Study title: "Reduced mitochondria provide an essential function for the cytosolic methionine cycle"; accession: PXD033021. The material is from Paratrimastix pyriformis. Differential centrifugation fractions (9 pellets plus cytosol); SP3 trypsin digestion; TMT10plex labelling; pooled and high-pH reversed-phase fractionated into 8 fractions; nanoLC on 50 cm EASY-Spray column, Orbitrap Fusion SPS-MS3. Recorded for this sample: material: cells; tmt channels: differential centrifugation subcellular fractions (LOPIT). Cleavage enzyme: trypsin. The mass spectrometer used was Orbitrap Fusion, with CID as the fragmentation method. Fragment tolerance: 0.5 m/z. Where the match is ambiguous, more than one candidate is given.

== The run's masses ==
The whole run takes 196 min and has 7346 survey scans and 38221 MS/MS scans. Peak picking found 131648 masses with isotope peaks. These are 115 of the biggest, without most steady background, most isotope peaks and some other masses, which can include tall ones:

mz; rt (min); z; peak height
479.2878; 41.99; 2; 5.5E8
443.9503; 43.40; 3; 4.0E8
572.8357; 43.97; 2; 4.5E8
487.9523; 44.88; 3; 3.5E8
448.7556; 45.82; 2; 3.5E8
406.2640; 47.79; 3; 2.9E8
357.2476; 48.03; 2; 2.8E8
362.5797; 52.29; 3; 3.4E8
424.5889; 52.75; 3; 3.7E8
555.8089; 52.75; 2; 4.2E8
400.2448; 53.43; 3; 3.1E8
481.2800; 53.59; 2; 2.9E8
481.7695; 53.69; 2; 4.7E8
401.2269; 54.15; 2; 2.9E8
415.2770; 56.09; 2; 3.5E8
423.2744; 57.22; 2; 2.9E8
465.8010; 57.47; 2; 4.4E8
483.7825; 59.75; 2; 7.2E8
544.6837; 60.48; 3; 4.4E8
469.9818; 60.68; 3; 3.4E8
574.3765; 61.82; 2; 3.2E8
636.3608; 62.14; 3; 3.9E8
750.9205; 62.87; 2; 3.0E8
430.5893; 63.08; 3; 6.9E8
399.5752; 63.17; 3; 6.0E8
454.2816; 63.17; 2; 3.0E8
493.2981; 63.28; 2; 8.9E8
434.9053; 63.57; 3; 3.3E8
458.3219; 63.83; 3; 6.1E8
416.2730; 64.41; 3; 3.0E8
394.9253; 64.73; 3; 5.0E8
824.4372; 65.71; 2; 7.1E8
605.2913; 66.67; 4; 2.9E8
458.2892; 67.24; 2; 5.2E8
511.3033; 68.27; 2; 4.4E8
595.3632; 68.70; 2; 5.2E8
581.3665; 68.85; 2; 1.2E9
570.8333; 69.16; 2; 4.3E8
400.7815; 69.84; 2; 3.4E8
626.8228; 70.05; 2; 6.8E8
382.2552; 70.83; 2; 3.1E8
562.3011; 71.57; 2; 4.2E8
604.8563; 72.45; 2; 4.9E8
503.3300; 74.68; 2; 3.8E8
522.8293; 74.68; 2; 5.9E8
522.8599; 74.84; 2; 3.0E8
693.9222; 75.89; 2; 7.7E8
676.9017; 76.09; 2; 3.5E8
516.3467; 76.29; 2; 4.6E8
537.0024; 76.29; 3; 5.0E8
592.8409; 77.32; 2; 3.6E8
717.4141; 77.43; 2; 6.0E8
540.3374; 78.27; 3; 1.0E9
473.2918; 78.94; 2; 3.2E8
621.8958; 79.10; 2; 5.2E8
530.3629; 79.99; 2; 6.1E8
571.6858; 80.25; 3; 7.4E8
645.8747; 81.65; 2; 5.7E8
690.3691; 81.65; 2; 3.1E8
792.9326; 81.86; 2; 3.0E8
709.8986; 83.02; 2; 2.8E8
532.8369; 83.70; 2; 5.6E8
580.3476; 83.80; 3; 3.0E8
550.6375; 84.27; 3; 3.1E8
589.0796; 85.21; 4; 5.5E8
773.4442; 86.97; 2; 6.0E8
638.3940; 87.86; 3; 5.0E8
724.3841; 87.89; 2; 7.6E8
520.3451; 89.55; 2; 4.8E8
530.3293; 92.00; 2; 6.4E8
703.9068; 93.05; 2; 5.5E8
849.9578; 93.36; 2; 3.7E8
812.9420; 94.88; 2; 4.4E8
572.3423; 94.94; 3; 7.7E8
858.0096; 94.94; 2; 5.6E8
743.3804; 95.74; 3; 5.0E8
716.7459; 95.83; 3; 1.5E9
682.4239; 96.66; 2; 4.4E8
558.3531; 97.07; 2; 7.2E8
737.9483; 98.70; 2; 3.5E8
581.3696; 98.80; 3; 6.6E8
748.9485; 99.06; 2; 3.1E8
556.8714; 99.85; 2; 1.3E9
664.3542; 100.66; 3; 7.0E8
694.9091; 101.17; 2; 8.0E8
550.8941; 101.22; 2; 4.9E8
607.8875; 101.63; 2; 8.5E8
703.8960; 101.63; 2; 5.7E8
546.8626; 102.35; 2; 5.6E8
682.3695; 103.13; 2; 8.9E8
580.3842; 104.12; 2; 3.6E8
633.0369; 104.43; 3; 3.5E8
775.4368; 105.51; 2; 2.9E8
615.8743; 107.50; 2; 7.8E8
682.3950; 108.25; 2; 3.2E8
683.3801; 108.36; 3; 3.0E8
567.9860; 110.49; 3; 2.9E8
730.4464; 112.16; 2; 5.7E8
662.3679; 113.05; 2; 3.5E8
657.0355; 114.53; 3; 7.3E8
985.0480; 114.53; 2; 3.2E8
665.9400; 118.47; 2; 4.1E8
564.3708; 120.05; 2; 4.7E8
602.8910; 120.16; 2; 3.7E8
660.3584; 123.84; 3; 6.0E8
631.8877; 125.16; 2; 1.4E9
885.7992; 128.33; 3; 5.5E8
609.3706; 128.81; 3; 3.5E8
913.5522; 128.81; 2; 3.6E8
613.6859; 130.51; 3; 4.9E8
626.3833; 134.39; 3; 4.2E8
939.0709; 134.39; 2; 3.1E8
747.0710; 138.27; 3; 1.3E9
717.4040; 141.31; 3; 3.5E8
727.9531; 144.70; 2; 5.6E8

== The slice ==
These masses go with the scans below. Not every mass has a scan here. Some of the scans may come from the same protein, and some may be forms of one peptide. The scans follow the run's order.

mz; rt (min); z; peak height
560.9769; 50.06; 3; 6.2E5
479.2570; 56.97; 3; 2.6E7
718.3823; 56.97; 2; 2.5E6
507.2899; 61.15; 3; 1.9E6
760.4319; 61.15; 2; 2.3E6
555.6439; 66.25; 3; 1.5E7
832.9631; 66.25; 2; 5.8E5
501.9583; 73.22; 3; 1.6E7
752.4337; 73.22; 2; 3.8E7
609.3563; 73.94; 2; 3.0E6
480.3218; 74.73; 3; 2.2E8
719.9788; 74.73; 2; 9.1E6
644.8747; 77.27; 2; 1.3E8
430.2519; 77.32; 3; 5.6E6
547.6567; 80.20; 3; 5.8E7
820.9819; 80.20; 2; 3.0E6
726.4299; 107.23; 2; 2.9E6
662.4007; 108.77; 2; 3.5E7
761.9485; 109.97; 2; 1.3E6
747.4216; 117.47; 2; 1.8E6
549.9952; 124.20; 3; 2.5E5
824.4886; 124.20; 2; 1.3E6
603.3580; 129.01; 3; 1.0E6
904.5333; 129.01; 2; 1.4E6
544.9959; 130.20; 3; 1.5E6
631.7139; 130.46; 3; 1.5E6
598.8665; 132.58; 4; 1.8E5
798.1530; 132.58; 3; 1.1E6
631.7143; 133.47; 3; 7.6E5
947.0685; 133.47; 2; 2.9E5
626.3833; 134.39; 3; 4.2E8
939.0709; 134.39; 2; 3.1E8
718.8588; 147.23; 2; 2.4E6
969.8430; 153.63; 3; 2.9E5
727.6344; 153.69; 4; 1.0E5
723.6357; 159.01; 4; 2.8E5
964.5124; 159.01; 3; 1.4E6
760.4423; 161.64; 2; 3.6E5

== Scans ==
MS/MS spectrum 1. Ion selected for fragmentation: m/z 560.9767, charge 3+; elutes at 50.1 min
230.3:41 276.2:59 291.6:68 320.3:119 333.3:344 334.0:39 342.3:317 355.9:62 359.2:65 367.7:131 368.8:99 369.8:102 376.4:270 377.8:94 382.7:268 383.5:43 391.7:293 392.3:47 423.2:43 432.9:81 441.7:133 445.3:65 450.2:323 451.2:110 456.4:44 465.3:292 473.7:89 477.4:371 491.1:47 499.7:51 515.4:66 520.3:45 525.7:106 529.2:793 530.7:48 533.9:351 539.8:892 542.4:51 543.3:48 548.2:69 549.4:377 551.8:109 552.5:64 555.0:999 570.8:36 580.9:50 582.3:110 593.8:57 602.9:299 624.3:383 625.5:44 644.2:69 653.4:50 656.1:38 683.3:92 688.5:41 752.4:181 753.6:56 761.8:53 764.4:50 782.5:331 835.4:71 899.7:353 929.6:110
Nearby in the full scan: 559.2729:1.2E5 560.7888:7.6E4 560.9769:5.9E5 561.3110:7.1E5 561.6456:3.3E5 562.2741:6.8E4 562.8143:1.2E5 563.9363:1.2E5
Peak annotations:
  376.4 y1 +K(tmt)
  477.4 y2 +T
  624.3 y3 +M(ox)
  752.4 y4 +Q
  899.7 y5 +F
  450.2 y5^2
  499.7 y6^2 +V
  445.3 b2 +(tmt)-SQ
  582.3 b3 +H
  342.3 b4^2 +T
  782.5 b5 +V
  391.7 b5^2
  929.6 b6 +F
  465.3 b6^2
  529.2 b7^2 +Q
  602.9 b8^2 +M(ox)
  653.4 b9^2 +T
  764.4 b5-18
  382.7 b5-18^2
  683.3 b4 or y9^2
  555.0 parent-18^3
  625.5 y3 M+1
  753.6 y4 M+1
Candidate peptides: {"(tmt)-SQHTVFQM(ox)TK(tmt)": "secure"}
From: NAD(P) transhydrogenase, mitochondrial (PAPYR_8461, B0F474)

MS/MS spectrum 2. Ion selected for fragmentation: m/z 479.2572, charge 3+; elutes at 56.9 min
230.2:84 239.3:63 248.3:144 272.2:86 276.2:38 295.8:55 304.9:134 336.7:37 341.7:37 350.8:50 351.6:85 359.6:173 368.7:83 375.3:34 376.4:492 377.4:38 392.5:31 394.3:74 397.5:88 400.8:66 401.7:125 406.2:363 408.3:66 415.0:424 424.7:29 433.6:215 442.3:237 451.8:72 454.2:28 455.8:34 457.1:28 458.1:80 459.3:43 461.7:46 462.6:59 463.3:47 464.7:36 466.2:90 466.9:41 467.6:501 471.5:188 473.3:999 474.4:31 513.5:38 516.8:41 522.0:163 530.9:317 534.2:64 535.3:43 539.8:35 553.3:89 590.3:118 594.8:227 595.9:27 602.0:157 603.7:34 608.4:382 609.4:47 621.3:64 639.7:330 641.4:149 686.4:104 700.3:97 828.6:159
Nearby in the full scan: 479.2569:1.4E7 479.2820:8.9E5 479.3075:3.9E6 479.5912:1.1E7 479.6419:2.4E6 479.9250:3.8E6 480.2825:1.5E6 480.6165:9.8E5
Peak annotations:
  376.4 y1 +K(tmt)
  608.4 y3 +MT
  304.9 y3^2
  368.7 y4^2 +Q
  442.3 y5^2 +F
  454.2 b4
  553.3 b5 +V
  700.3 b6 +F
  350.8 b6^2
  415.0 b7^2 +Q
  530.9 b9^2 +MT
  590.3 y3-18
  602.0 y8-18^2
  471.5 b8-18^2
  473.3 parent-18^3
  377.4 y1 M+1
  609.4 y3 M+1
Candidate peptides: {"SQHTVFQMTK(tmt)": "secure"}
From: NAD(P) transhydrogenase, mitochondrial (PAPYR_8461, B0F474)

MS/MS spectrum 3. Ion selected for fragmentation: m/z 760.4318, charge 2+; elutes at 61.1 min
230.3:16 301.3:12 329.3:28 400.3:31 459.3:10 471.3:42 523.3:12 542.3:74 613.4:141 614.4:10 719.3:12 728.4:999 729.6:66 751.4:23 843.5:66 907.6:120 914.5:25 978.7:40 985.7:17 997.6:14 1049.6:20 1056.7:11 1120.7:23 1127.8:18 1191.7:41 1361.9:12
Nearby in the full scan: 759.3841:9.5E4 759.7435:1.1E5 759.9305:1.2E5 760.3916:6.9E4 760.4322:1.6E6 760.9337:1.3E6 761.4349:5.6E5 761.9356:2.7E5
Peak annotations:
  523.3 y2 +M(ox)K(tmt)
  907.6 y6
  978.7 y7 +A
  1049.6 y8 +A
  1120.7 y9 +A
  1191.7 y10 +A
  329.3 b1 +(tmt)-V
  400.3 b2 +A
  471.3 b3 +A
  542.3 b4 +A
  613.4 b5 +A
  997.6 b9
  301.3 a1
  751.4 parent-18^2
  614.4 b5 M+1
Candidate peptides: {"(tmt)-VAAAAPTGEM(ox)K(tmt)": "secure"}
From: NAD(P) transhydrogenase, mitochondrial (PAPYR_8461, B0F474)

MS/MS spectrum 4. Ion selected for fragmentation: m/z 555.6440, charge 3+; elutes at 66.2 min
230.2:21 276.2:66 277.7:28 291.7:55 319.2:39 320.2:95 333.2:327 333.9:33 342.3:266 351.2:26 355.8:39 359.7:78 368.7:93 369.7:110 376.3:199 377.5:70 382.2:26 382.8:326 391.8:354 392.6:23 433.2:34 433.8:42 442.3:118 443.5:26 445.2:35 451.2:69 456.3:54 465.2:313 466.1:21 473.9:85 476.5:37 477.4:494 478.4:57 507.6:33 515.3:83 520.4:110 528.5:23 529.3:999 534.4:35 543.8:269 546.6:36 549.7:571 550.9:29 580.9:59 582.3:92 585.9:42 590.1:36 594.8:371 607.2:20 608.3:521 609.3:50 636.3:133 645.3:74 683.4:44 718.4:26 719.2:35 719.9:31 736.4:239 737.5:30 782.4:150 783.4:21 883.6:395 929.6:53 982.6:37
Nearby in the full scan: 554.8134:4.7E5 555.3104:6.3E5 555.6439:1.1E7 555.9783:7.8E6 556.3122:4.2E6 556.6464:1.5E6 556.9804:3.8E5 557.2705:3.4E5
Compared with scan 2, this peptide measures about 229.16 Da heavier. Recurring here: scan 2's y1, y3, y4^2 and y5^2. Shifted by that mass, divided by the ion's charge: scan 2's b4 to 683.4, b5 to 782.4, b6 to 929.6, b6^2 to 465.2, b7^2 to 529.3.
Peak annotations:
  376.3 y1 +K(tmt)
  477.4 y2 +T
  608.3 y3 +M
  736.4 y4 +Q
  368.7 y4^2
  883.6 y5 +F
  442.3 y5^2
  982.6 y6 +V
  445.2 b2 +(tmt)-SQ
  582.3 b3 +H
  291.7 b3^2
  683.4 b4 +T
  342.3 b4^2
  782.4 b5 +V
  391.8 b5^2
  929.6 b6 +F
  465.2 b6^2
  529.3 b7^2 +Q
  594.8 b8^2 +M
  645.3 b9^2 +T
  718.4 y4-18
  382.8 b5-18^2
  520.4 b7-18^2
  636.3 b9-18^2
  549.7 parent-18^3
  478.4 y2 M+1
  609.3 y3 M+1
  737.5 y4 M+1
  783.4 b5 M+1
Candidate peptides: {"(tmt)-SQHTVFQMTK(tmt)": "secure"}
From: NAD(P) transhydrogenase, mitochondrial (PAPYR_8461, B0F474)

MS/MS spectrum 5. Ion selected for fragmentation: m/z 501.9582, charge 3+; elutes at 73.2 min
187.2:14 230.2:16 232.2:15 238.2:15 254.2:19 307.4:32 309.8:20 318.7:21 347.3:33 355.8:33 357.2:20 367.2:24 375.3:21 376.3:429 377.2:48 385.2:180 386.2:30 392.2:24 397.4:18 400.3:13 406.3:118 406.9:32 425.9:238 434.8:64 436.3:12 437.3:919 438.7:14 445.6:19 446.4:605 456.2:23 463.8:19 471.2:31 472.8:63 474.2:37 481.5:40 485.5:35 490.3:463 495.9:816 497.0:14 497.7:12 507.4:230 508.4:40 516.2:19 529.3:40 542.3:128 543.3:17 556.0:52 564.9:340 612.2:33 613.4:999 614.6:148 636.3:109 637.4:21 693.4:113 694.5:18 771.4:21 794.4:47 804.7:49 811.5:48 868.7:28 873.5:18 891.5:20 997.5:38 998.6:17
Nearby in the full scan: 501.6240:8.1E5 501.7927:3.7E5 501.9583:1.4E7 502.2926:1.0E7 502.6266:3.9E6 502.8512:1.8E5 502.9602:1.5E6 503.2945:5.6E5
Against scan 3, the neutral mass is about 16.00 Da lighter. Recurring here: that scan's b2, b3, b4, b5 and b9. Shifted by that mass: scan 3's y2 to 507.4, y6 to 891.5.
Peak annotations:
  376.3 y1 +K(tmt)
  507.4 y2 +M
  636.3 y3 +E
  318.7 y3^2
  693.4 y4 +G
  794.4 y5 +T
  891.5 y6 +P
  446.4 y6^2
  400.3 b2 +(tmt)-VA
  471.2 b3 +A
  542.3 b4 +A
  613.4 b5 +A
  307.4 b5^2
  355.8 b6^2 +P
  811.5 b7 +T
  406.3 b7^2
  434.8 b8^2 +G
  997.5 b9 +E
  564.9 b10^2 +M
  437.3 y6-18^2
  472.8 y7-18^2
  425.9 b8-18^2
  490.3 b9-18^2 or y2-17
  495.9 parent-18^3
  377.2 y1 M+1
  543.3 b4 M+1
  614.6 b5 M+1
  637.4 y3 M+1
  694.5 y4 M+1
  998.6 b9 M+1
Candidate peptides: {"(tmt)-VAAAAPTGEMK(tmt)": "secure"}
From: NAD(P) transhydrogenase, mitochondrial (PAPYR_8461, B0F474)

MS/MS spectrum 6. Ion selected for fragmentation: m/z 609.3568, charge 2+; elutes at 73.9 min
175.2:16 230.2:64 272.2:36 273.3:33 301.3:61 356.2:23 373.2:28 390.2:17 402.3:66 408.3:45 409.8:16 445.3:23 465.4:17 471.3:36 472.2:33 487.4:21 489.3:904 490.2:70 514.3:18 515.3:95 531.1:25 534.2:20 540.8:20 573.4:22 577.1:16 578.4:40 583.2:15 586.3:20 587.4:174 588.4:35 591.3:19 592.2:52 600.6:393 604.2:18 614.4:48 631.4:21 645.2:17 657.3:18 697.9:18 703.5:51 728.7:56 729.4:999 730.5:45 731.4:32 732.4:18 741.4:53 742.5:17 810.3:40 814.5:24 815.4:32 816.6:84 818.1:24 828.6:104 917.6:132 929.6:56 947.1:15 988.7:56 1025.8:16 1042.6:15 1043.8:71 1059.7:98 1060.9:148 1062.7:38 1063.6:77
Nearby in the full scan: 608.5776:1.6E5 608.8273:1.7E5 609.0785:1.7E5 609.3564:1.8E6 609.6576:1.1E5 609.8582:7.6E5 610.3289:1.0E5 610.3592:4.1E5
Peak annotations:
  489.3 y4
  703.5 y6 +VD
  816.6 y7 +L
  917.6 y8 +T
  301.3 b1 +(tmt)-A
  402.3 b2 +T
  515.3 b3 +L
  614.4 b4 +V
  729.4 b5 +D
  828.6 b6 +V
  929.6 b7 +T
  1043.8 b8 +N
  272.2 y2-17
  373.2 y3-17
  471.3 y4-18
  587.4 y5-17
  487.4 a3
  600.6 parent-18^2
  490.2 y4 M+1
  588.4 y5-17 M+1
  730.5 b5 M+1
Candidate peptides: {"(tmt)-ATLVDVTNR": "secure"}
From: NAD(P) transhydrogenase, mitochondrial (PAPYR_8461, B0F474)

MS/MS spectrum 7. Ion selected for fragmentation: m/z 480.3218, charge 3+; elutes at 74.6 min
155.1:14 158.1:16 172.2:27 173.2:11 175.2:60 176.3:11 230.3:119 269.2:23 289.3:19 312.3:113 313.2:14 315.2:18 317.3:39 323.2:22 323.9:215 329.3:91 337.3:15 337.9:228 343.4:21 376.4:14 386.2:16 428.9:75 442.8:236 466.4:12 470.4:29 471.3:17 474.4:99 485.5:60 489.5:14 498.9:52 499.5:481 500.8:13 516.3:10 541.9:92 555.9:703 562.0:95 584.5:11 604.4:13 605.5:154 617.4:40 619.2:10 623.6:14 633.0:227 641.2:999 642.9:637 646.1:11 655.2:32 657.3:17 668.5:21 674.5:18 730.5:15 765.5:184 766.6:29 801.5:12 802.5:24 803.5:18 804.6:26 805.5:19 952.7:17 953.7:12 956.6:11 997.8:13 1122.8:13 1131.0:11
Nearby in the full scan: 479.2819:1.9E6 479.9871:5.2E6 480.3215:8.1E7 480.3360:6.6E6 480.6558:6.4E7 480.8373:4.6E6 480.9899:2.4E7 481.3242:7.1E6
Peak annotations:
  175.2 y1 +R
  329.3 y3 +PG
  668.5 y6 +LLI
  765.5 y7 +P
  562.0 y8^2 +K(tmt)
  317.3 b1 +(tmt)-S
  337.9 b2^2 +K(tmt)
  442.8 b4^2 +PL
  997.8 b5 +L
  499.5 b5^2
  555.9 b6^2 +I
  633.0 b8^2 +PG
  312.3 y3-17
  269.2 y5-18^2
  474.4 parent-18^3
  766.6 y7 M+1
Candidate peptides: {"(tmt)-SK(tmt)PLLIPGR": "secure"}
From: NAD(P) transhydrogenase, mitochondrial (PAPYR_8461, B0F474)

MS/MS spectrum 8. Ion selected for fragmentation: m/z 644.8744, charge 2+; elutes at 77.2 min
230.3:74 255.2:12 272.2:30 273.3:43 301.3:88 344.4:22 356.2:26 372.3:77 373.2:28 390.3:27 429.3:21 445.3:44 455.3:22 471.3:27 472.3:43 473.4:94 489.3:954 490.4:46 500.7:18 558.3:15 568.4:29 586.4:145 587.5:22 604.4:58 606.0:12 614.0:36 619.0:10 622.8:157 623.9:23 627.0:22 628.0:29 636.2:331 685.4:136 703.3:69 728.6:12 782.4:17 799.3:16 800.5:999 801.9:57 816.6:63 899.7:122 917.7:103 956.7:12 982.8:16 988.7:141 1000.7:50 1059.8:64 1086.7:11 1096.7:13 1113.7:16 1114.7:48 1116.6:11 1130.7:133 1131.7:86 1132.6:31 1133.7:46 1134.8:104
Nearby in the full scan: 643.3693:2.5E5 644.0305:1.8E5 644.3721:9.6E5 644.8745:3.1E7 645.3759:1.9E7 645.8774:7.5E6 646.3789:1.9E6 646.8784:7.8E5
Relative to scan 6, this peptide measures about 71.04 Da heavier. Recurring here: scan 6's b1, y4, y6, y7 and y8. Shifted by that mass: scan 6's b2 to 473.4 (b3 here), b3 to 586.4 (b4 here), b4 to 685.4 (b5 here), b5 to 800.5 (b6 here), b6 to 899.7 (b7 here).
Peak annotations:
  390.3 y3 +TNR
  489.3 y4 +V
  604.4 y5 +D
  703.3 y6 +V
  816.6 y7 +L
  917.7 y8 +T
  988.7 y9 +A
  301.3 b1 +(tmt)-A
  473.4 b3 +AT
  586.4 b4 +L
  685.4 b5 +V
  800.5 b6 +D
  899.7 b7 +V
  1000.7 b8 +T
  1114.7 b9 +N
  272.2 y2-17
  471.3 y4-18
  472.3 y4-17
  455.3 b3-18
  568.4 b4-18
  1096.7 b9-18
  273.3 a1
  344.4 a2
  445.3 a3
  636.2 parent-18^2
  490.4 y4 M+1
Candidate peptides: {"(tmt)-AATLVDVTNR": "secure"}
From: NAD(P) transhydrogenase, mitochondrial (PAPYR_8461, B0F474)

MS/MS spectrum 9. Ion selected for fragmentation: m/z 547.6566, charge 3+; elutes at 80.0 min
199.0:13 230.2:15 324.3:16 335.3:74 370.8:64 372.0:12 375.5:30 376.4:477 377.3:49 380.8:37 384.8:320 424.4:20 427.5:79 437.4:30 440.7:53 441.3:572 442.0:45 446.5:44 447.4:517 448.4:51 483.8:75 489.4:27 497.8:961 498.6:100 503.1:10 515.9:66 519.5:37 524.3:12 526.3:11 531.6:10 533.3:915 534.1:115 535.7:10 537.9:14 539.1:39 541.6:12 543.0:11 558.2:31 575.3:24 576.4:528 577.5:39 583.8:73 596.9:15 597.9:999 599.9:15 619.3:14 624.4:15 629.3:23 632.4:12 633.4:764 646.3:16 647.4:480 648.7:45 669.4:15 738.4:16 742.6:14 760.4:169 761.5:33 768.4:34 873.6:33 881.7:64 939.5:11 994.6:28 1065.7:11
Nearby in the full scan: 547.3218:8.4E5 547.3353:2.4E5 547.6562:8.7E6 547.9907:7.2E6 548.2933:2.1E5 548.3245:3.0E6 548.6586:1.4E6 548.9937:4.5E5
Peak annotations:
  376.4 y1 +K(tmt)
  447.4 y2 +A
  576.4 y3 +E
  647.4 y4 +A
  760.4 y5 +L
  380.8 y5^2
  873.6 y6 +L
  437.4 y6^2
  335.3 b4^2
  768.4 b5 +V
  384.8 b5^2
  881.7 b6 +L
  441.3 b6^2
  994.6 b7 +L
  497.8 b7^2
  533.3 b8^2 +A
  597.9 b9^2 +E
  633.4 b10^2 +A
  629.3 y4-18
  377.3 y1 M+1
  448.4 y2 M+1
  577.5 y3 M+1
  761.5 y5 M+1
Candidate peptides: {"(tmt)-GHMNVLLAEAK(tmt)": "secure"}
From: NAD(P) transhydrogenase, mitochondrial (PAPYR_8461, B0F474)

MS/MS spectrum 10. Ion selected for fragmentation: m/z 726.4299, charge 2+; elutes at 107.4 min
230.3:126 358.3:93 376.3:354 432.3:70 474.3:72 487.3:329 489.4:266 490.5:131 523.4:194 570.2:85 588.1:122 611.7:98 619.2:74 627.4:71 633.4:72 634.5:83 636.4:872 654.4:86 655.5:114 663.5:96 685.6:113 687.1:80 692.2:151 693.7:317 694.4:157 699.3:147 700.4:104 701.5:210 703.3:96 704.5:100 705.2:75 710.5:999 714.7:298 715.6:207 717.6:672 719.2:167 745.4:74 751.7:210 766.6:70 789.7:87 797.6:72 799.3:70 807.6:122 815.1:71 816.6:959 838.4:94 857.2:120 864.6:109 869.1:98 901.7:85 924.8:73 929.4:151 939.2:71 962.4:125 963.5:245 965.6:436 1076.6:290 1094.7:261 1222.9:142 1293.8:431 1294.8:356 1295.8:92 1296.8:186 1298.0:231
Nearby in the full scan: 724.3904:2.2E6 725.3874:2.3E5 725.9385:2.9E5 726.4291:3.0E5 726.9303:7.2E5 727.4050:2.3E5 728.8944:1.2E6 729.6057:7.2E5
Peak annotations:
  376.3 y1 +K(tmt)
  523.4 y2 +F
  636.4 y3 +L
  864.6 y5 +ID
  965.6 y6 +T
  1094.7 y7 +E
  358.3 b1 +(tmt)-Q
  487.3 b2 +E
  701.5 b4 +TI
  816.6 b5 +D
  1076.6 b7 +LF
  474.3 y6-18^2
  570.2 b3-18
  799.3 b5-17
  717.6 parent-18^2
Candidate peptides: {"(tmt)-QETIDLFK(tmt)": "secure"}
From: NAD(P) transhydrogenase, mitochondrial (PAPYR_8461, B0F474)

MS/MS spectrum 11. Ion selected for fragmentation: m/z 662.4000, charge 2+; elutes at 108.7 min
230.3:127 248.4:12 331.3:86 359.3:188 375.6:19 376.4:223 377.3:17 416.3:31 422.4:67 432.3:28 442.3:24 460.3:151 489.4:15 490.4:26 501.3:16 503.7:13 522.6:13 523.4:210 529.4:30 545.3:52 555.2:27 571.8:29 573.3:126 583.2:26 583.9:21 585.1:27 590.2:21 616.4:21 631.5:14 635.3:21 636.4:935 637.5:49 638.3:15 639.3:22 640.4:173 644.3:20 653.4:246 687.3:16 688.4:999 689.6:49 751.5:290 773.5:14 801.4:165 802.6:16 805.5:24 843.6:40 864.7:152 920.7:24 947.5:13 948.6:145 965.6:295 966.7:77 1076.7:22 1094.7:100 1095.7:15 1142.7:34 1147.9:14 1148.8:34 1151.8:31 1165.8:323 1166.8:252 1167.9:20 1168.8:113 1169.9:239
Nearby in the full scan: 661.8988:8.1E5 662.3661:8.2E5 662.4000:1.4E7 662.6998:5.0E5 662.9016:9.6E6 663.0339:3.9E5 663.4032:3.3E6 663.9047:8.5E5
Against scan 10, the neutral mass is about 128.06 Da lighter. Shared peaks include scan 10's y1, y2, y3, y5 and y6. Moved by the same mass: that scan's b2 to 359.3 (b1 here), b4 to 573.3 (b3 here), b5 to 688.4 (b4 here), b7 to 948.6 (b6 here).
Peak annotations:
  376.4 y1 +K(tmt)
  523.4 y2 +F
  636.4 y3 +L
  751.5 y4 +D
  864.7 y5 +I
  965.6 y6 +T
  359.3 b1 +(tmt)-E
  460.3 b2 +T
  573.3 b3 +I
  688.4 b4 +D
  801.4 b5 +L
  948.6 b6 +F
  442.3 b2-18
  555.2 b3-18
  331.3 a1
  432.3 a2
  545.3 a3
  920.7 a6
  653.4 parent-18^2
  377.3 y1 M+1
  637.5 y3 M+1
  802.6 b5 M+1
  966.7 y6 M+1
Candidate peptides: {"(tmt)-ETIDLFK(tmt)": "secure"}
From: NAD(P) transhydrogenase, mitochondrial (PAPYR_8461, B0F474)

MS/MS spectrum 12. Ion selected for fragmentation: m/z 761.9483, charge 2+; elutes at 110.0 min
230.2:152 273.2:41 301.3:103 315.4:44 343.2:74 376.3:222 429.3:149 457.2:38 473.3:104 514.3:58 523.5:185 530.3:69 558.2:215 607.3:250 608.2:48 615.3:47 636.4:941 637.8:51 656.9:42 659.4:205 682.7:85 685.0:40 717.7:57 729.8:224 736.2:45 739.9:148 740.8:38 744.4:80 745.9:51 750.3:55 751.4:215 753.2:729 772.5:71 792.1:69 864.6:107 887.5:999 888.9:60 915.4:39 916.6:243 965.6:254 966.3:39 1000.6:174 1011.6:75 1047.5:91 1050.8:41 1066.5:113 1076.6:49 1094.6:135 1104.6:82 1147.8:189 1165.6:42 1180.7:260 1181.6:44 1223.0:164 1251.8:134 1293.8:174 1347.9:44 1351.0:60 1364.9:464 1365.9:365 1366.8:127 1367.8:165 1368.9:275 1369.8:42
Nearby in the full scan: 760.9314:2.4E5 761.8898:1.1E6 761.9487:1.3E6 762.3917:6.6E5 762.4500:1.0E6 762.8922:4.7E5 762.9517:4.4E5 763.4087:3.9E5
Against scan 10, the neutral mass is about 71.04 Da heavier. The peaks in common include that scan's y1, y2, y3, y5, y6 and y7. Moved by the same mass: that scan's b1 to 429.3 (b2 here), b2 to 558.2 (b3 here), b4 to 772.5 (b5 here), b5 to 887.5 (b6 here), b7 to 1147.8 (b8 here).
Peak annotations:
  376.3 y1 +K(tmt)
  523.5 y2 +F
  636.4 y3 +L
  751.4 y4 +D
  864.6 y5 +I
  965.6 y6 +T
  1094.6 y7 +E
  301.3 b1 +(tmt)-A
  429.3 b2 +Q
  558.2 b3 +E
  659.4 b4 +T
  772.5 b5 +I
  887.5 b6 +D
  1000.6 b7 +L
  1147.8 b8 +F
  1076.6 y7-18
  273.2 a1
  530.3 a3
  744.4 a5
  753.2 parent-18^2
Candidate peptides: {"(tmt)-AQETIDLFK(tmt)": "secure"}
From: NAD(P) transhydrogenase, mitochondrial (PAPYR_8461, B0F474)

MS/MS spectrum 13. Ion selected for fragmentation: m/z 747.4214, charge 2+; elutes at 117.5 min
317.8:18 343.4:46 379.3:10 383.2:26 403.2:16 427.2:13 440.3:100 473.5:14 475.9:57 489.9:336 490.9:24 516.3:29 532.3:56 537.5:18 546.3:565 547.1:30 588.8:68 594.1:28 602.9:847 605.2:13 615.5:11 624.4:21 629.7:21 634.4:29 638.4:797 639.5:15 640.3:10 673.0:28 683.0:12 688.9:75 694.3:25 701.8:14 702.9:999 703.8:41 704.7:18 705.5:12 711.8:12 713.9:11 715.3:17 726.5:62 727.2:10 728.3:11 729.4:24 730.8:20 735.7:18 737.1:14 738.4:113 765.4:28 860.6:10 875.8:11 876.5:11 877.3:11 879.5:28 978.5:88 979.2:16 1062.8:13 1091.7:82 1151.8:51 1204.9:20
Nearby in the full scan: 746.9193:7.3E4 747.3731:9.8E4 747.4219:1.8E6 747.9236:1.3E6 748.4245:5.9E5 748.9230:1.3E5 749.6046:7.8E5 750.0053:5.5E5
Peak annotations:
  516.3 y5
  729.4 y7 +NV
  1151.8 y11
  343.4 b1 +(tmt)-L
  440.3 b2 +P
  634.4 b4 +GH
  765.4 b5 +M
  879.5 b6 +N
  978.5 b7 +V
  489.9 b7^2
  1091.7 b8 +L
  546.3 b8^2
  1204.9 b9 +L
  602.9 b9^2
  638.4 b10^2 +A
  702.9 b11^2 +E
  738.4 parent-18^2
Candidate peptides: {"(tmt)-LPGHMNVLLAEA": "secure"}
From: NAD(P) transhydrogenase, mitochondrial (PAPYR_8461, B0F474)

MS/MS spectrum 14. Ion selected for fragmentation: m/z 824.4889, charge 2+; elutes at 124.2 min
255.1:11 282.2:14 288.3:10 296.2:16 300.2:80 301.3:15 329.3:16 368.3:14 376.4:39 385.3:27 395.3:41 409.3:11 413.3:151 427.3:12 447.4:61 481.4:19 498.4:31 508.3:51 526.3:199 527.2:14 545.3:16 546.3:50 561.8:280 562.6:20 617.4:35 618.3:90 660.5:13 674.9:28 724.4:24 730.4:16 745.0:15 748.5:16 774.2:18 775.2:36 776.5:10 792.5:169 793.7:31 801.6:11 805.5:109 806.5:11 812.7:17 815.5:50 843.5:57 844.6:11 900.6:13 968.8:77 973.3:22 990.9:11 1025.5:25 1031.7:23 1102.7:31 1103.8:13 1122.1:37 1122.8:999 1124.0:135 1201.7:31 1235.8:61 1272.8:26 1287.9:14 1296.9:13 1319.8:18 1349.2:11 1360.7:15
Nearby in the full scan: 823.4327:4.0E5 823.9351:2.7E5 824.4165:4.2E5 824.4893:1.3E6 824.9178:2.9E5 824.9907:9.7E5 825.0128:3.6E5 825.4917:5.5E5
Peak annotations:
  376.4 y1 +K(tmt)
  447.4 y2 +A
  546.3 y3 +V
  617.4 y4 +A
  748.5 y5 +M
  805.5 y6 +G
  1025.5 y8 +GY
  1122.8 y9 +P
  561.8 y9^2
  1235.8 y10 +I
  618.3 y10^2
  674.9 y11^2 +I
  724.4 y12^2 +V
  300.2 b3 +SLV
  413.3 b4 +I
  526.3 b5 +I
  843.5 b8 +PGY
  900.6 b9 +G
  1031.7 b10 +M
  1102.7 b11 +A
  1201.7 b12 +V
  1272.8 b13 +A
  395.3 b4-18
  508.3 b5-18
  385.3 a4
  498.4 a5
  527.2 b5 M+1
  806.5 y6 M+1
  844.6 b8 M+1
  1103.8 b11 M+1
Candidate peptides: {"SLVIIPGYGMAVAK(tmt)": "secure"}
From: NAD(P) transhydrogenase, mitochondrial (PAPYR_8461, B0F474)

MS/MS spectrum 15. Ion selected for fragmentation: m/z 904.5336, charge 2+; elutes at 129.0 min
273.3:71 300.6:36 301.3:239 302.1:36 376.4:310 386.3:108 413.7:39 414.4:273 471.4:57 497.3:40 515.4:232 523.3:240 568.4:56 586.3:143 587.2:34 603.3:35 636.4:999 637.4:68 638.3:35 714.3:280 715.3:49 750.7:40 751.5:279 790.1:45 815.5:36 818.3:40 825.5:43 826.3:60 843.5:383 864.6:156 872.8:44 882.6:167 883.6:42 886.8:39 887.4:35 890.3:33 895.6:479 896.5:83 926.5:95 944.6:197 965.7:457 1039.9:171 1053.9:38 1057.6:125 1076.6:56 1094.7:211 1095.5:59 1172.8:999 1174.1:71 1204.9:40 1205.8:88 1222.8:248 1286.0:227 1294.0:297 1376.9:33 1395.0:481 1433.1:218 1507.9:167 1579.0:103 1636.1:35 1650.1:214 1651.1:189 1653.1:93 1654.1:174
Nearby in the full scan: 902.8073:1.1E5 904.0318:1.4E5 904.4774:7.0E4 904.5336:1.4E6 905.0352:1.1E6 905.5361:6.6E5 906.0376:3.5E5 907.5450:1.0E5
Against scan 12, this peptide measures about 285.17 Da heavier. Shared peaks include that scan's b1, y1, y2, y3, y4, y5, y6 and y7. Shifted by that mass: scan 12's b2 to 714.3 (b5 here), b3 to 843.5 (b6 here), b4 to 944.6 (b7 here), b5 to 1057.6 (b8 here), b6 to 1172.8 (b9 here).
Peak annotations:
  376.4 y1 +K(tmt)
  523.3 y2 +F
  636.4 y3 +L
  751.5 y4 +D
  864.6 y5 +I
  965.7 y6 +T
  1094.7 y7 +E
  1222.8 y8 +Q
  1294.0 y9 +A
  1395.0 y10 +T
  1507.9 y11 +I
  301.3 b1 +(tmt)-A
  414.4 b2 +I
  515.4 b3 +T
  586.3 b4 +A
  714.3 b5 +Q
  843.5 b6 +E
  944.6 b7 +T
  1057.6 b8 +I
  1172.8 b9 +D
  1286.0 b10 +L
  1433.1 b11 +F
  1076.6 y7-18
  1204.9 y8-18
  1205.8 y8-17
  1376.9 y10-18
  497.3 b3-18
  568.4 b4-18
  825.5 b6-18
  926.5 b7-18
  1039.9 b8-18
  273.3 a1
  386.3 a2
  815.5 a6
  895.6 parent-18^2
  587.2 b4 M+1
  637.4 y3 M+1
  715.3 b5 M+1
  1095.5 y7 M+1
Candidate peptides: {"(tmt)-AITAQETIDLFK(tmt)": "secure"}
From: NAD(P) transhydrogenase, mitochondrial (PAPYR_8461, B0F474)

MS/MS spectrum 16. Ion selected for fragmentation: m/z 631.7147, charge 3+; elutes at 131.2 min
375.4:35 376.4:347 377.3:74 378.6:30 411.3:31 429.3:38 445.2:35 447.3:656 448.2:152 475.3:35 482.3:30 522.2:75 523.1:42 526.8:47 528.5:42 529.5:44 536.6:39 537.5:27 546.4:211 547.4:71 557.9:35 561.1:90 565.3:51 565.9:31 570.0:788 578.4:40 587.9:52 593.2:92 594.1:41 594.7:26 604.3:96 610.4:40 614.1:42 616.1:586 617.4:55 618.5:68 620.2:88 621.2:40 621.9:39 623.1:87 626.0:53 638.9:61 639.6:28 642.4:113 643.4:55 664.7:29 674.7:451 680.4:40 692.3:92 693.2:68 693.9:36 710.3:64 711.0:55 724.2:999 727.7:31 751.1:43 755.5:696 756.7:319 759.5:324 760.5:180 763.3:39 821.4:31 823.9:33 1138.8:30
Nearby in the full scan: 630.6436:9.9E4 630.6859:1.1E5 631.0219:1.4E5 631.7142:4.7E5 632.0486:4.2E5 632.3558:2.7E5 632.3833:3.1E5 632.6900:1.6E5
Relative to scan 14, the neutral mass is about 245.16 Da heavier. The peaks in common include scan 14's y1, y2, y3 and y4.
Peak annotations:
  376.4 y1 +K(tmt)
  447.3 y2 +A
  546.4 y3 +V
  617.4 y4 +A
  570.0 y9^2
  642.4 b4
  755.5 b5 +I
  565.3 b9^2
  638.9 b10^2 +M(ox)
  674.7 b11^2 +A
  724.2 b12^2 +V
  759.5 b13^2 +A
  429.3 y2-18
  377.3 y1 M+1
  448.2 y2 M+1
  547.4 y3 M+1
  643.4 b4 M+1
Candidate peptides: {"(tmt)-SLVIIPGYGM(ox)AVAK(tmt)": "secure"}
From: NAD(P) transhydrogenase, mitochondrial (PAPYR_8461, B0F474)

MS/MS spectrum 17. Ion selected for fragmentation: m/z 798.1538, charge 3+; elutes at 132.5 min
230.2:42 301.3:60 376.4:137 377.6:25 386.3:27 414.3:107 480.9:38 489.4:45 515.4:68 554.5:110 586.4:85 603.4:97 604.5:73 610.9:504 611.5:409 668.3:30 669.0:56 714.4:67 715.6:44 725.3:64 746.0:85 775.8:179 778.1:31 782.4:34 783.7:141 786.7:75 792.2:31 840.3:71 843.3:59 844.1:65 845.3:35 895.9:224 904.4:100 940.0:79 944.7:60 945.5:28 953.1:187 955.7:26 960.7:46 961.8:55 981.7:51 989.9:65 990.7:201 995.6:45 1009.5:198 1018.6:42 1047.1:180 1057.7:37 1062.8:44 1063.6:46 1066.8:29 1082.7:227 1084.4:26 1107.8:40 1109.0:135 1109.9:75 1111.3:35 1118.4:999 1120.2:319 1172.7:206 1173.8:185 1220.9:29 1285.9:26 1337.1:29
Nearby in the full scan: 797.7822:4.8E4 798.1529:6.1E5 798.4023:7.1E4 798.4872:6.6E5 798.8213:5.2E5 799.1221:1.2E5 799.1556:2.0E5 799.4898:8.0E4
Relative to scan 15, the neutral mass is about 584.39 Da heavier. Shared peaks include scan 15's b4, b5, b6, b7, b8, b9, b10 and y1. Moved by the same mass: scan 15's y2 to 1107.8 (y5 here), y3 to 1220.9 (y6 here).
Peak annotations:
  376.4 y1 +K(tmt)
  489.4 y2 +I
  603.4 y3 +N
  960.7 y4 +K(tmt)
  480.9 y4^2
  1107.8 y5 +F
  1220.9 y6 +L
  610.9 y6^2
  725.3 y8^2 +ID
  775.8 y9^2 +T
  840.3 y10^2 +E
  904.4 y11^2 +Q
  1047.1 y14^2 +ITA
  301.3 b1 +(tmt)-A
  414.3 b2 +I
  515.4 b3 +T
  586.4 b4 +A
  714.4 b5 +Q
  843.3 b6 +E
  944.7 b7 +T
  1057.7 b8 +I
  1172.7 b9 +D
  1285.9 b10 +L
  895.9 b12^2 +FK(tmt)
  1009.5 b14^2 +NI
  386.3 a2
  554.5 y5^2 or y10-18^3
  377.6 y1 M+1
  1173.8 b9 M+1
Candidate peptides: {"(tmt)-AITAQETIDLFK(tmt)NIK(tmt)": "secure"}
From: NAD(P) transhydrogenase, mitochondrial (PAPYR_8461, B0F474)

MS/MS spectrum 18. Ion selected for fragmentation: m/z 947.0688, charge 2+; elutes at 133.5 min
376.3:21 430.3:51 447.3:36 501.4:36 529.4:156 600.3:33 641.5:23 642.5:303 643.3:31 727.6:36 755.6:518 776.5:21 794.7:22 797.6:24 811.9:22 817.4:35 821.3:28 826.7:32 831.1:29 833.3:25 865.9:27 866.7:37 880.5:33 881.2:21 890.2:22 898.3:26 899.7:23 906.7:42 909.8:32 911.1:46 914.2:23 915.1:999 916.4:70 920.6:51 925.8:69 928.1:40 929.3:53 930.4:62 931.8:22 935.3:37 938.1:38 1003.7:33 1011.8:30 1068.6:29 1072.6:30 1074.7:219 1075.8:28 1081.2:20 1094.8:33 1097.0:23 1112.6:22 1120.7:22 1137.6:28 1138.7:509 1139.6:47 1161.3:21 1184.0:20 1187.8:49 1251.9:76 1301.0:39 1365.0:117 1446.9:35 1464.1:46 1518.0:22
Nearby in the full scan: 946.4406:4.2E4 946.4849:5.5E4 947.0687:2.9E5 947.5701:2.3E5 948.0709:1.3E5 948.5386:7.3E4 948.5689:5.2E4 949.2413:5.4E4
Same neutral mass as scan 16, in a different charge state, but 2 min later. The peaks in common include scan 16's b4, b5, y1 and y2.
Peak annotations:
  376.3 y1 +K(tmt)
  447.3 y2 +A
  1138.7 y9
  1365.0 y11 +II
  529.4 b3 +(tmt)-SLV
  642.5 b4 +I
  755.6 b5 +I
  909.8 b7 +PG
  1072.6 b8 +Y
  1518.0 b13
  501.4 a3
  727.6 a5
  643.3 b4 M+1
  1139.6 y9 M+1
Candidate peptides: {"(tmt)-SLVIIPGYGM(ox)AVAK(tmt)": "secure"}
From: NAD(P) transhydrogenase, mitochondrial (PAPYR_8461, B0F474)

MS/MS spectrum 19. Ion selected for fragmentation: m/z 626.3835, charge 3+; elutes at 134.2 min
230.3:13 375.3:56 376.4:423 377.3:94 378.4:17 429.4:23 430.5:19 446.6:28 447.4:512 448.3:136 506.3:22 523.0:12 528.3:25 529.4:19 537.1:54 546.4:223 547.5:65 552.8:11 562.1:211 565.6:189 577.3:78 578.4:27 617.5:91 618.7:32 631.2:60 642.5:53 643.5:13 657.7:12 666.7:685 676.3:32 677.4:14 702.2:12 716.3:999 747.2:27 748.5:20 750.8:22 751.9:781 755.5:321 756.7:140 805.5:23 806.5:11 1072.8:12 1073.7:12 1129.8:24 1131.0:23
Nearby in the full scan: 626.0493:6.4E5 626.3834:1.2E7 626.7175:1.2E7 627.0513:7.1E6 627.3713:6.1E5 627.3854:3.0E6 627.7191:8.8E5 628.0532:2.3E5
Compared with scan 14, this peptide measures about 229.17 Da heavier. The peaks in common include scan 14's y1, y2, y3, y4, y5, y6 and y9^2. Moved by the same mass: that scan's b4 to 642.5, b5 to 755.5, b9 to 1129.8.
Peak annotations:
  376.4 y1 +K(tmt)
  447.4 y2 +A
  546.4 y3 +V
  617.5 y4 +A
  748.5 y5 +M
  805.5 y6 +G
  562.1 y9^2 +PGY
  642.5 b4
  755.5 b5 +I
  537.1 b8^2 +PGY
  1129.8 b9 +G
  565.6 b9^2
  666.7 b11^2 +MA
  716.3 b12^2 +V
  751.9 b13^2 +A
  429.4 y2-18
  377.3 y1 M+1
  448.3 y2 M+1
  547.5 y3 M+1
  618.7 y4 M+1
  643.5 b4 M+1
  756.7 b5 M+1
  806.5 y6 M+1
Candidate peptides: {"(tmt)-SLVIIPGYGMAVAK(tmt)": "secure"}
From: NAD(P) transhydrogenase, mitochondrial (PAPYR_8461, B0F474)

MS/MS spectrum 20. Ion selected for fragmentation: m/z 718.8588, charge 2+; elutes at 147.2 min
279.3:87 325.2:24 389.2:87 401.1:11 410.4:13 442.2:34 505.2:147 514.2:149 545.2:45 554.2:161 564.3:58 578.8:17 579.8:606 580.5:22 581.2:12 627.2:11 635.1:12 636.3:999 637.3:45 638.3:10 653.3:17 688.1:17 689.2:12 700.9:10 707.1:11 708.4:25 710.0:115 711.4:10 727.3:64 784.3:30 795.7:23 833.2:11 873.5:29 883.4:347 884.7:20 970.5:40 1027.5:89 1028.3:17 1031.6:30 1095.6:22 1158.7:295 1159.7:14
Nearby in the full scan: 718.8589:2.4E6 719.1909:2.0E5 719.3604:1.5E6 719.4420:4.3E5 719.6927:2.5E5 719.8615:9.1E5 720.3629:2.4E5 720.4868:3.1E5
Peak annotations:
  279.3 y2 +LF
  554.2 y5 +SGM
  873.5 y8 +YGV
  564.3 b3 +(tmt)-GNY
  727.3 b4 +Y
  784.3 b5 +G
  883.4 b6 +V
  970.5 b7 +S
  1027.5 b8 +G
  1158.7 b9 +M
  710.0 parent-18^2
  1028.3 b8 M+1
  1159.7 b9 M+1
Candidate peptides: {"(tmt)-GNYYGVSGMLF": "secure"}
From: NAD(P) transhydrogenase, mitochondrial (PAPYR_8461, B0F474)

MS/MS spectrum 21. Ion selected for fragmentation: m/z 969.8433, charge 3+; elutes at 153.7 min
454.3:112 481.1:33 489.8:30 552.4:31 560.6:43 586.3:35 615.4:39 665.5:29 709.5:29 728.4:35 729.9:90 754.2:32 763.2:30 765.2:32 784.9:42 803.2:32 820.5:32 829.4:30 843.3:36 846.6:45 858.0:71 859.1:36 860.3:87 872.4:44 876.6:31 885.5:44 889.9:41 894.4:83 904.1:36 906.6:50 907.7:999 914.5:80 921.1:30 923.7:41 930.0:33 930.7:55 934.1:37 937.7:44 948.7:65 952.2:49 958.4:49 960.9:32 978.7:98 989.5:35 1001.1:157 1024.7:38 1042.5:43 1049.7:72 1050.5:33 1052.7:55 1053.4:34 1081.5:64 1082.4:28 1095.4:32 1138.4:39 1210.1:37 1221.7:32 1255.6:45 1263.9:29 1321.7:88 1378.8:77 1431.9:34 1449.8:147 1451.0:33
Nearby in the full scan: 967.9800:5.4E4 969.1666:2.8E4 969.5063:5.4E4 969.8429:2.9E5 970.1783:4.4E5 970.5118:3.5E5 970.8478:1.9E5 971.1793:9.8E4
Peak annotations:
  709.5 y4
  907.7 y6 +PT
  454.3 y6^2
  978.7 y7 +A
  489.8 y7^2
  729.9 y13^2
  858.0 y17^2
  1024.7 y20^2 +FGE
  1321.7 b14
  1378.8 b15 +G
  1449.8 b16 +A
  894.4 b20^2
  930.0 b21^2 +A
  1001.1 b23^2 +AA
  1451.0 b16 M+1
Candidate peptides: {"SFVSVILGGFGEGAGAPAVAAAAPTGEM(ox)K(tmt)": "secure"}
From: NAD(P) transhydrogenase, mitochondrial (PAPYR_8461, B0F474)

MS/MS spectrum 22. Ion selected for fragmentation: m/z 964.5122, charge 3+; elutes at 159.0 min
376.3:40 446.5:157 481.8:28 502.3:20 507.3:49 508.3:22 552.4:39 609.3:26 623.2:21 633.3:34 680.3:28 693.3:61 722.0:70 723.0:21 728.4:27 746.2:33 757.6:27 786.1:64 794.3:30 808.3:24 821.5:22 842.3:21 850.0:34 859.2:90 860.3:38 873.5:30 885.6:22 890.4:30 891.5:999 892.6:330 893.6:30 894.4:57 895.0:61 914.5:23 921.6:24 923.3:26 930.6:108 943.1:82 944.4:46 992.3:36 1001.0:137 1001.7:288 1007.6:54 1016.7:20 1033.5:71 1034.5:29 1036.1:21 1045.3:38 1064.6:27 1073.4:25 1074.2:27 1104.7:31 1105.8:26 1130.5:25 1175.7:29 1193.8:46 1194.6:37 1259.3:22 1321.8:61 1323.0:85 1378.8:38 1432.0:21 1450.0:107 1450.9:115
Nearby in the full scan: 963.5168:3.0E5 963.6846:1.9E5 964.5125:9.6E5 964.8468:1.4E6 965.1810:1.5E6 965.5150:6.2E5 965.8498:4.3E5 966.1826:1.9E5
Compared with scan 21, this peptide measures about 15.99 Da lighter. Shared peaks include that scan's b14, b15, b16 and b23^2. Shifted by that mass, divided by the ion's charge: that scan's y4 to 693.3, y6 to 891.5, y6^2 to 446.5.
Peak annotations:
  376.3 y1 +K(tmt)
  507.3 y2 +M
  693.3 y4 +GE
  891.5 y6 +PT
  446.5 y6^2
  1033.5 y8 +AA
  1104.7 y9 +A
  757.6 y14^2
  786.1 y15^2 +G
  821.5 y16^2 +A
  914.5 y18^2 +EG
  943.1 y19^2 +G
  633.3 b6
  1007.6 b10
  1064.6 b11 +G
  1321.8 b14 +EGA
  1378.8 b15 +G
  1450.0 b16 +A
  859.2 b19^2 +PAV
  1001.0 b23^2
  873.5 y6-18
  502.3 b5-18
  508.3 y2 M+1
  892.6 y6 M+1
  1034.5 y8 M+1
  1105.8 y9 M+1
  1450.9 b16 M+1
Candidate peptides: {"SFVSVILGGFGEGAGAPAVAAAAPTGEMK(tmt)": "secure"}
From: NAD(P) transhydrogenase, mitochondrial (PAPYR_8461, B0F474)

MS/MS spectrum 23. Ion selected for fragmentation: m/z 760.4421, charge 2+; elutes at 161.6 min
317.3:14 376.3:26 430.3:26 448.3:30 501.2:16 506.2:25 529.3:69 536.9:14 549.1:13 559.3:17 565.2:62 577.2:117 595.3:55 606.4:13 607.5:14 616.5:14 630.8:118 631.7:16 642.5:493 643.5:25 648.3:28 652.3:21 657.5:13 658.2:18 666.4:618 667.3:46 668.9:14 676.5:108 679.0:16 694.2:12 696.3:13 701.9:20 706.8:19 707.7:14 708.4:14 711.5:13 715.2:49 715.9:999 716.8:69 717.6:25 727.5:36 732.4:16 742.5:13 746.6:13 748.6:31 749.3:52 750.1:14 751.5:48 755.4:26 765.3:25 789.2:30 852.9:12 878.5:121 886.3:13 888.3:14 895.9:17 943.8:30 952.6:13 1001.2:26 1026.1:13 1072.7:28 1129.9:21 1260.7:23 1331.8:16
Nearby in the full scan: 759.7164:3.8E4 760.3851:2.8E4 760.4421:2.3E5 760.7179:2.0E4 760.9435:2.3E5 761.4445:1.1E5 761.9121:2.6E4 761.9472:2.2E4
Compared with scan 19, the neutral mass is about 357.26 Da lighter. The peaks in common include that scan's b4 and b5. Moved by the same mass: scan 19's y6 to 448.3 (y5 here).
Peak annotations:
  448.3 y5
  765.3 y8 +PGY
  878.5 y9 +I
  430.3 b2 +(tmt)-SL
  529.3 b3 +V
  642.5 b4 +I
  755.4 b5 +I
  1072.7 b8 +PGY
  1260.7 b10 +GM
  727.5 a5
  751.5 parent-18^2
  643.5 b4 M+1
Candidate peptides: {"(tmt)-SLVIIPGYGMAVA": "secure"}
From: NAD(P) transhydrogenase, mitochondrial (PAPYR_8461, B0F474)

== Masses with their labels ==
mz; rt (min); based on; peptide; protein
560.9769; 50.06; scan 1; (tmt)-SQHTVFQM(ox)TK(tmt); NAD(P) transhydrogenase, mitochondrial (B0F474)
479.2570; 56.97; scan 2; SQHTVFQMTK(tmt); NAD(P) transhydrogenase, mitochondrial (B0F474)
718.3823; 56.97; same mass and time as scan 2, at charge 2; SQHTVFQMTK(tmt); NAD(P) transhydrogenase, mitochondrial (B0F474)
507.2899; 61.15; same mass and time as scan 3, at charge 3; (tmt)-VAAAAPTGEM(ox)K(tmt); NAD(P) transhydrogenase, mitochondrial (B0F474)
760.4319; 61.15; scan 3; (tmt)-VAAAAPTGEM(ox)K(tmt); NAD(P) transhydrogenase, mitochondrial (B0F474)
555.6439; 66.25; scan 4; (tmt)-SQHTVFQMTK(tmt); NAD(P) transhydrogenase, mitochondrial (B0F474)
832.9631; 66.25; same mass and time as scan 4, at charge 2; (tmt)-SQHTVFQMTK(tmt); NAD(P) transhydrogenase, mitochondrial (B0F474)
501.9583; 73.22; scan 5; (tmt)-VAAAAPTGEMK(tmt); NAD(P) transhydrogenase, mitochondrial (B0F474)
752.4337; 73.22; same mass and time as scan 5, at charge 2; (tmt)-VAAAAPTGEMK(tmt); NAD(P) transhydrogenase, mitochondrial (B0F474)
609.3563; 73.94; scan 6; (tmt)-ATLVDVTNR; NAD(P) transhydrogenase, mitochondrial (B0F474)
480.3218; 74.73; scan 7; (tmt)-SK(tmt)PLLIPGR; NAD(P) transhydrogenase, mitochondrial (B0F474)
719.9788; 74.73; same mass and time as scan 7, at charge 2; (tmt)-SK(tmt)PLLIPGR; NAD(P) transhydrogenase, mitochondrial (B0F474)
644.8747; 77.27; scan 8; (tmt)-AATLVDVTNR; NAD(P) transhydrogenase, mitochondrial (B0F474)
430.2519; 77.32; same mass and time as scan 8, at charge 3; (tmt)-AATLVDVTNR; NAD(P) transhydrogenase, mitochondrial (B0F474)
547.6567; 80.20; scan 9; (tmt)-GHMNVLLAEAK(tmt); NAD(P) transhydrogenase, mitochondrial (B0F474)
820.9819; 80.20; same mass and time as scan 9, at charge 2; (tmt)-GHMNVLLAEAK(tmt); NAD(P) transhydrogenase, mitochondrial (B0F474)
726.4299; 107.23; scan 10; (tmt)-QETIDLFK(tmt); NAD(P) transhydrogenase, mitochondrial (B0F474)
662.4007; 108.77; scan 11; (tmt)-ETIDLFK(tmt); NAD(P) transhydrogenase, mitochondrial (B0F474)
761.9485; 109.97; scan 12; (tmt)-AQETIDLFK(tmt); NAD(P) transhydrogenase, mitochondrial (B0F474)
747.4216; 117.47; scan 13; (tmt)-LPGHMNVLLAEA; NAD(P) transhydrogenase, mitochondrial (B0F474)
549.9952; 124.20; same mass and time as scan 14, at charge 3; SLVIIPGYGMAVAK(tmt); NAD(P) transhydrogenase, mitochondrial (B0F474)
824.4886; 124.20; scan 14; SLVIIPGYGMAVAK(tmt); NAD(P) transhydrogenase, mitochondrial (B0F474)
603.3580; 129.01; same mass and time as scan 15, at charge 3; (tmt)-AITAQETIDLFK(tmt); NAD(P) transhydrogenase, mitochondrial (B0F474)
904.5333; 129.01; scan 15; (tmt)-AITAQETIDLFK(tmt); NAD(P) transhydrogenase, mitochondrial (B0F474)
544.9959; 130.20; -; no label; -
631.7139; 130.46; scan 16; (tmt)-SLVIIPGYGM(ox)AVAK(tmt); NAD(P) transhydrogenase, mitochondrial (B0F474)
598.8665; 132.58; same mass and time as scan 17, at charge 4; (tmt)-AITAQETIDLFK(tmt)NIK(tmt); NAD(P) transhydrogenase, mitochondrial (B0F474)
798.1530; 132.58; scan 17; (tmt)-AITAQETIDLFK(tmt)NIK(tmt); NAD(P) transhydrogenase, mitochondrial (B0F474)
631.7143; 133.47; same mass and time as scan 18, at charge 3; (tmt)-SLVIIPGYGM(ox)AVAK(tmt); NAD(P) transhydrogenase, mitochondrial (B0F474)
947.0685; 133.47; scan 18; (tmt)-SLVIIPGYGM(ox)AVAK(tmt); NAD(P) transhydrogenase, mitochondrial (B0F474)
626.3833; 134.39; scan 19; (tmt)-SLVIIPGYGMAVAK(tmt); NAD(P) transhydrogenase, mitochondrial (B0F474)
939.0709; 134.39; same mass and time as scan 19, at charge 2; (tmt)-SLVIIPGYGMAVAK(tmt); NAD(P) transhydrogenase, mitochondrial (B0F474)
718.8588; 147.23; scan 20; (tmt)-GNYYGVSGMLF; NAD(P) transhydrogenase, mitochondrial (B0F474)
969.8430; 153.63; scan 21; SFVSVILGGFGEGAGAPAVAAAAPTGEM(ox)K(tmt); NAD(P) transhydrogenase, mitochondrial (B0F474)
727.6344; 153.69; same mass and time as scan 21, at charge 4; SFVSVILGGFGEGAGAPAVAAAAPTGEM(ox)K(tmt); NAD(P) transhydrogenase, mitochondrial (B0F474)
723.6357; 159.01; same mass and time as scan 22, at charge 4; SFVSVILGGFGEGAGAPAVAAAAPTGEMK(tmt); NAD(P) transhydrogenase, mitochondrial (B0F474)
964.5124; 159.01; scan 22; SFVSVILGGFGEGAGAPAVAAAAPTGEMK(tmt); NAD(P) transhydrogenase, mitochondrial (B0F474)
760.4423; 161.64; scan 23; (tmt)-SLVIIPGYGMAVA; NAD(P) transhydrogenase, mitochondrial (B0F474)

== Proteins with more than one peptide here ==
- Scans 1, 2, 3, 4, 5, 6, 7, 8, 9, 10, 11, 12, 13, 14, 15, 16, 17, 18, 19, 20, 21, 22 and 23: 16 peptides of NAD(P) transhydrogenase, mitochondrial (PAPYR_8461, B0F474). These scans cover residues 48-58, 61-70, 181-189, 299-366 and 386-398 of its 1151 residues.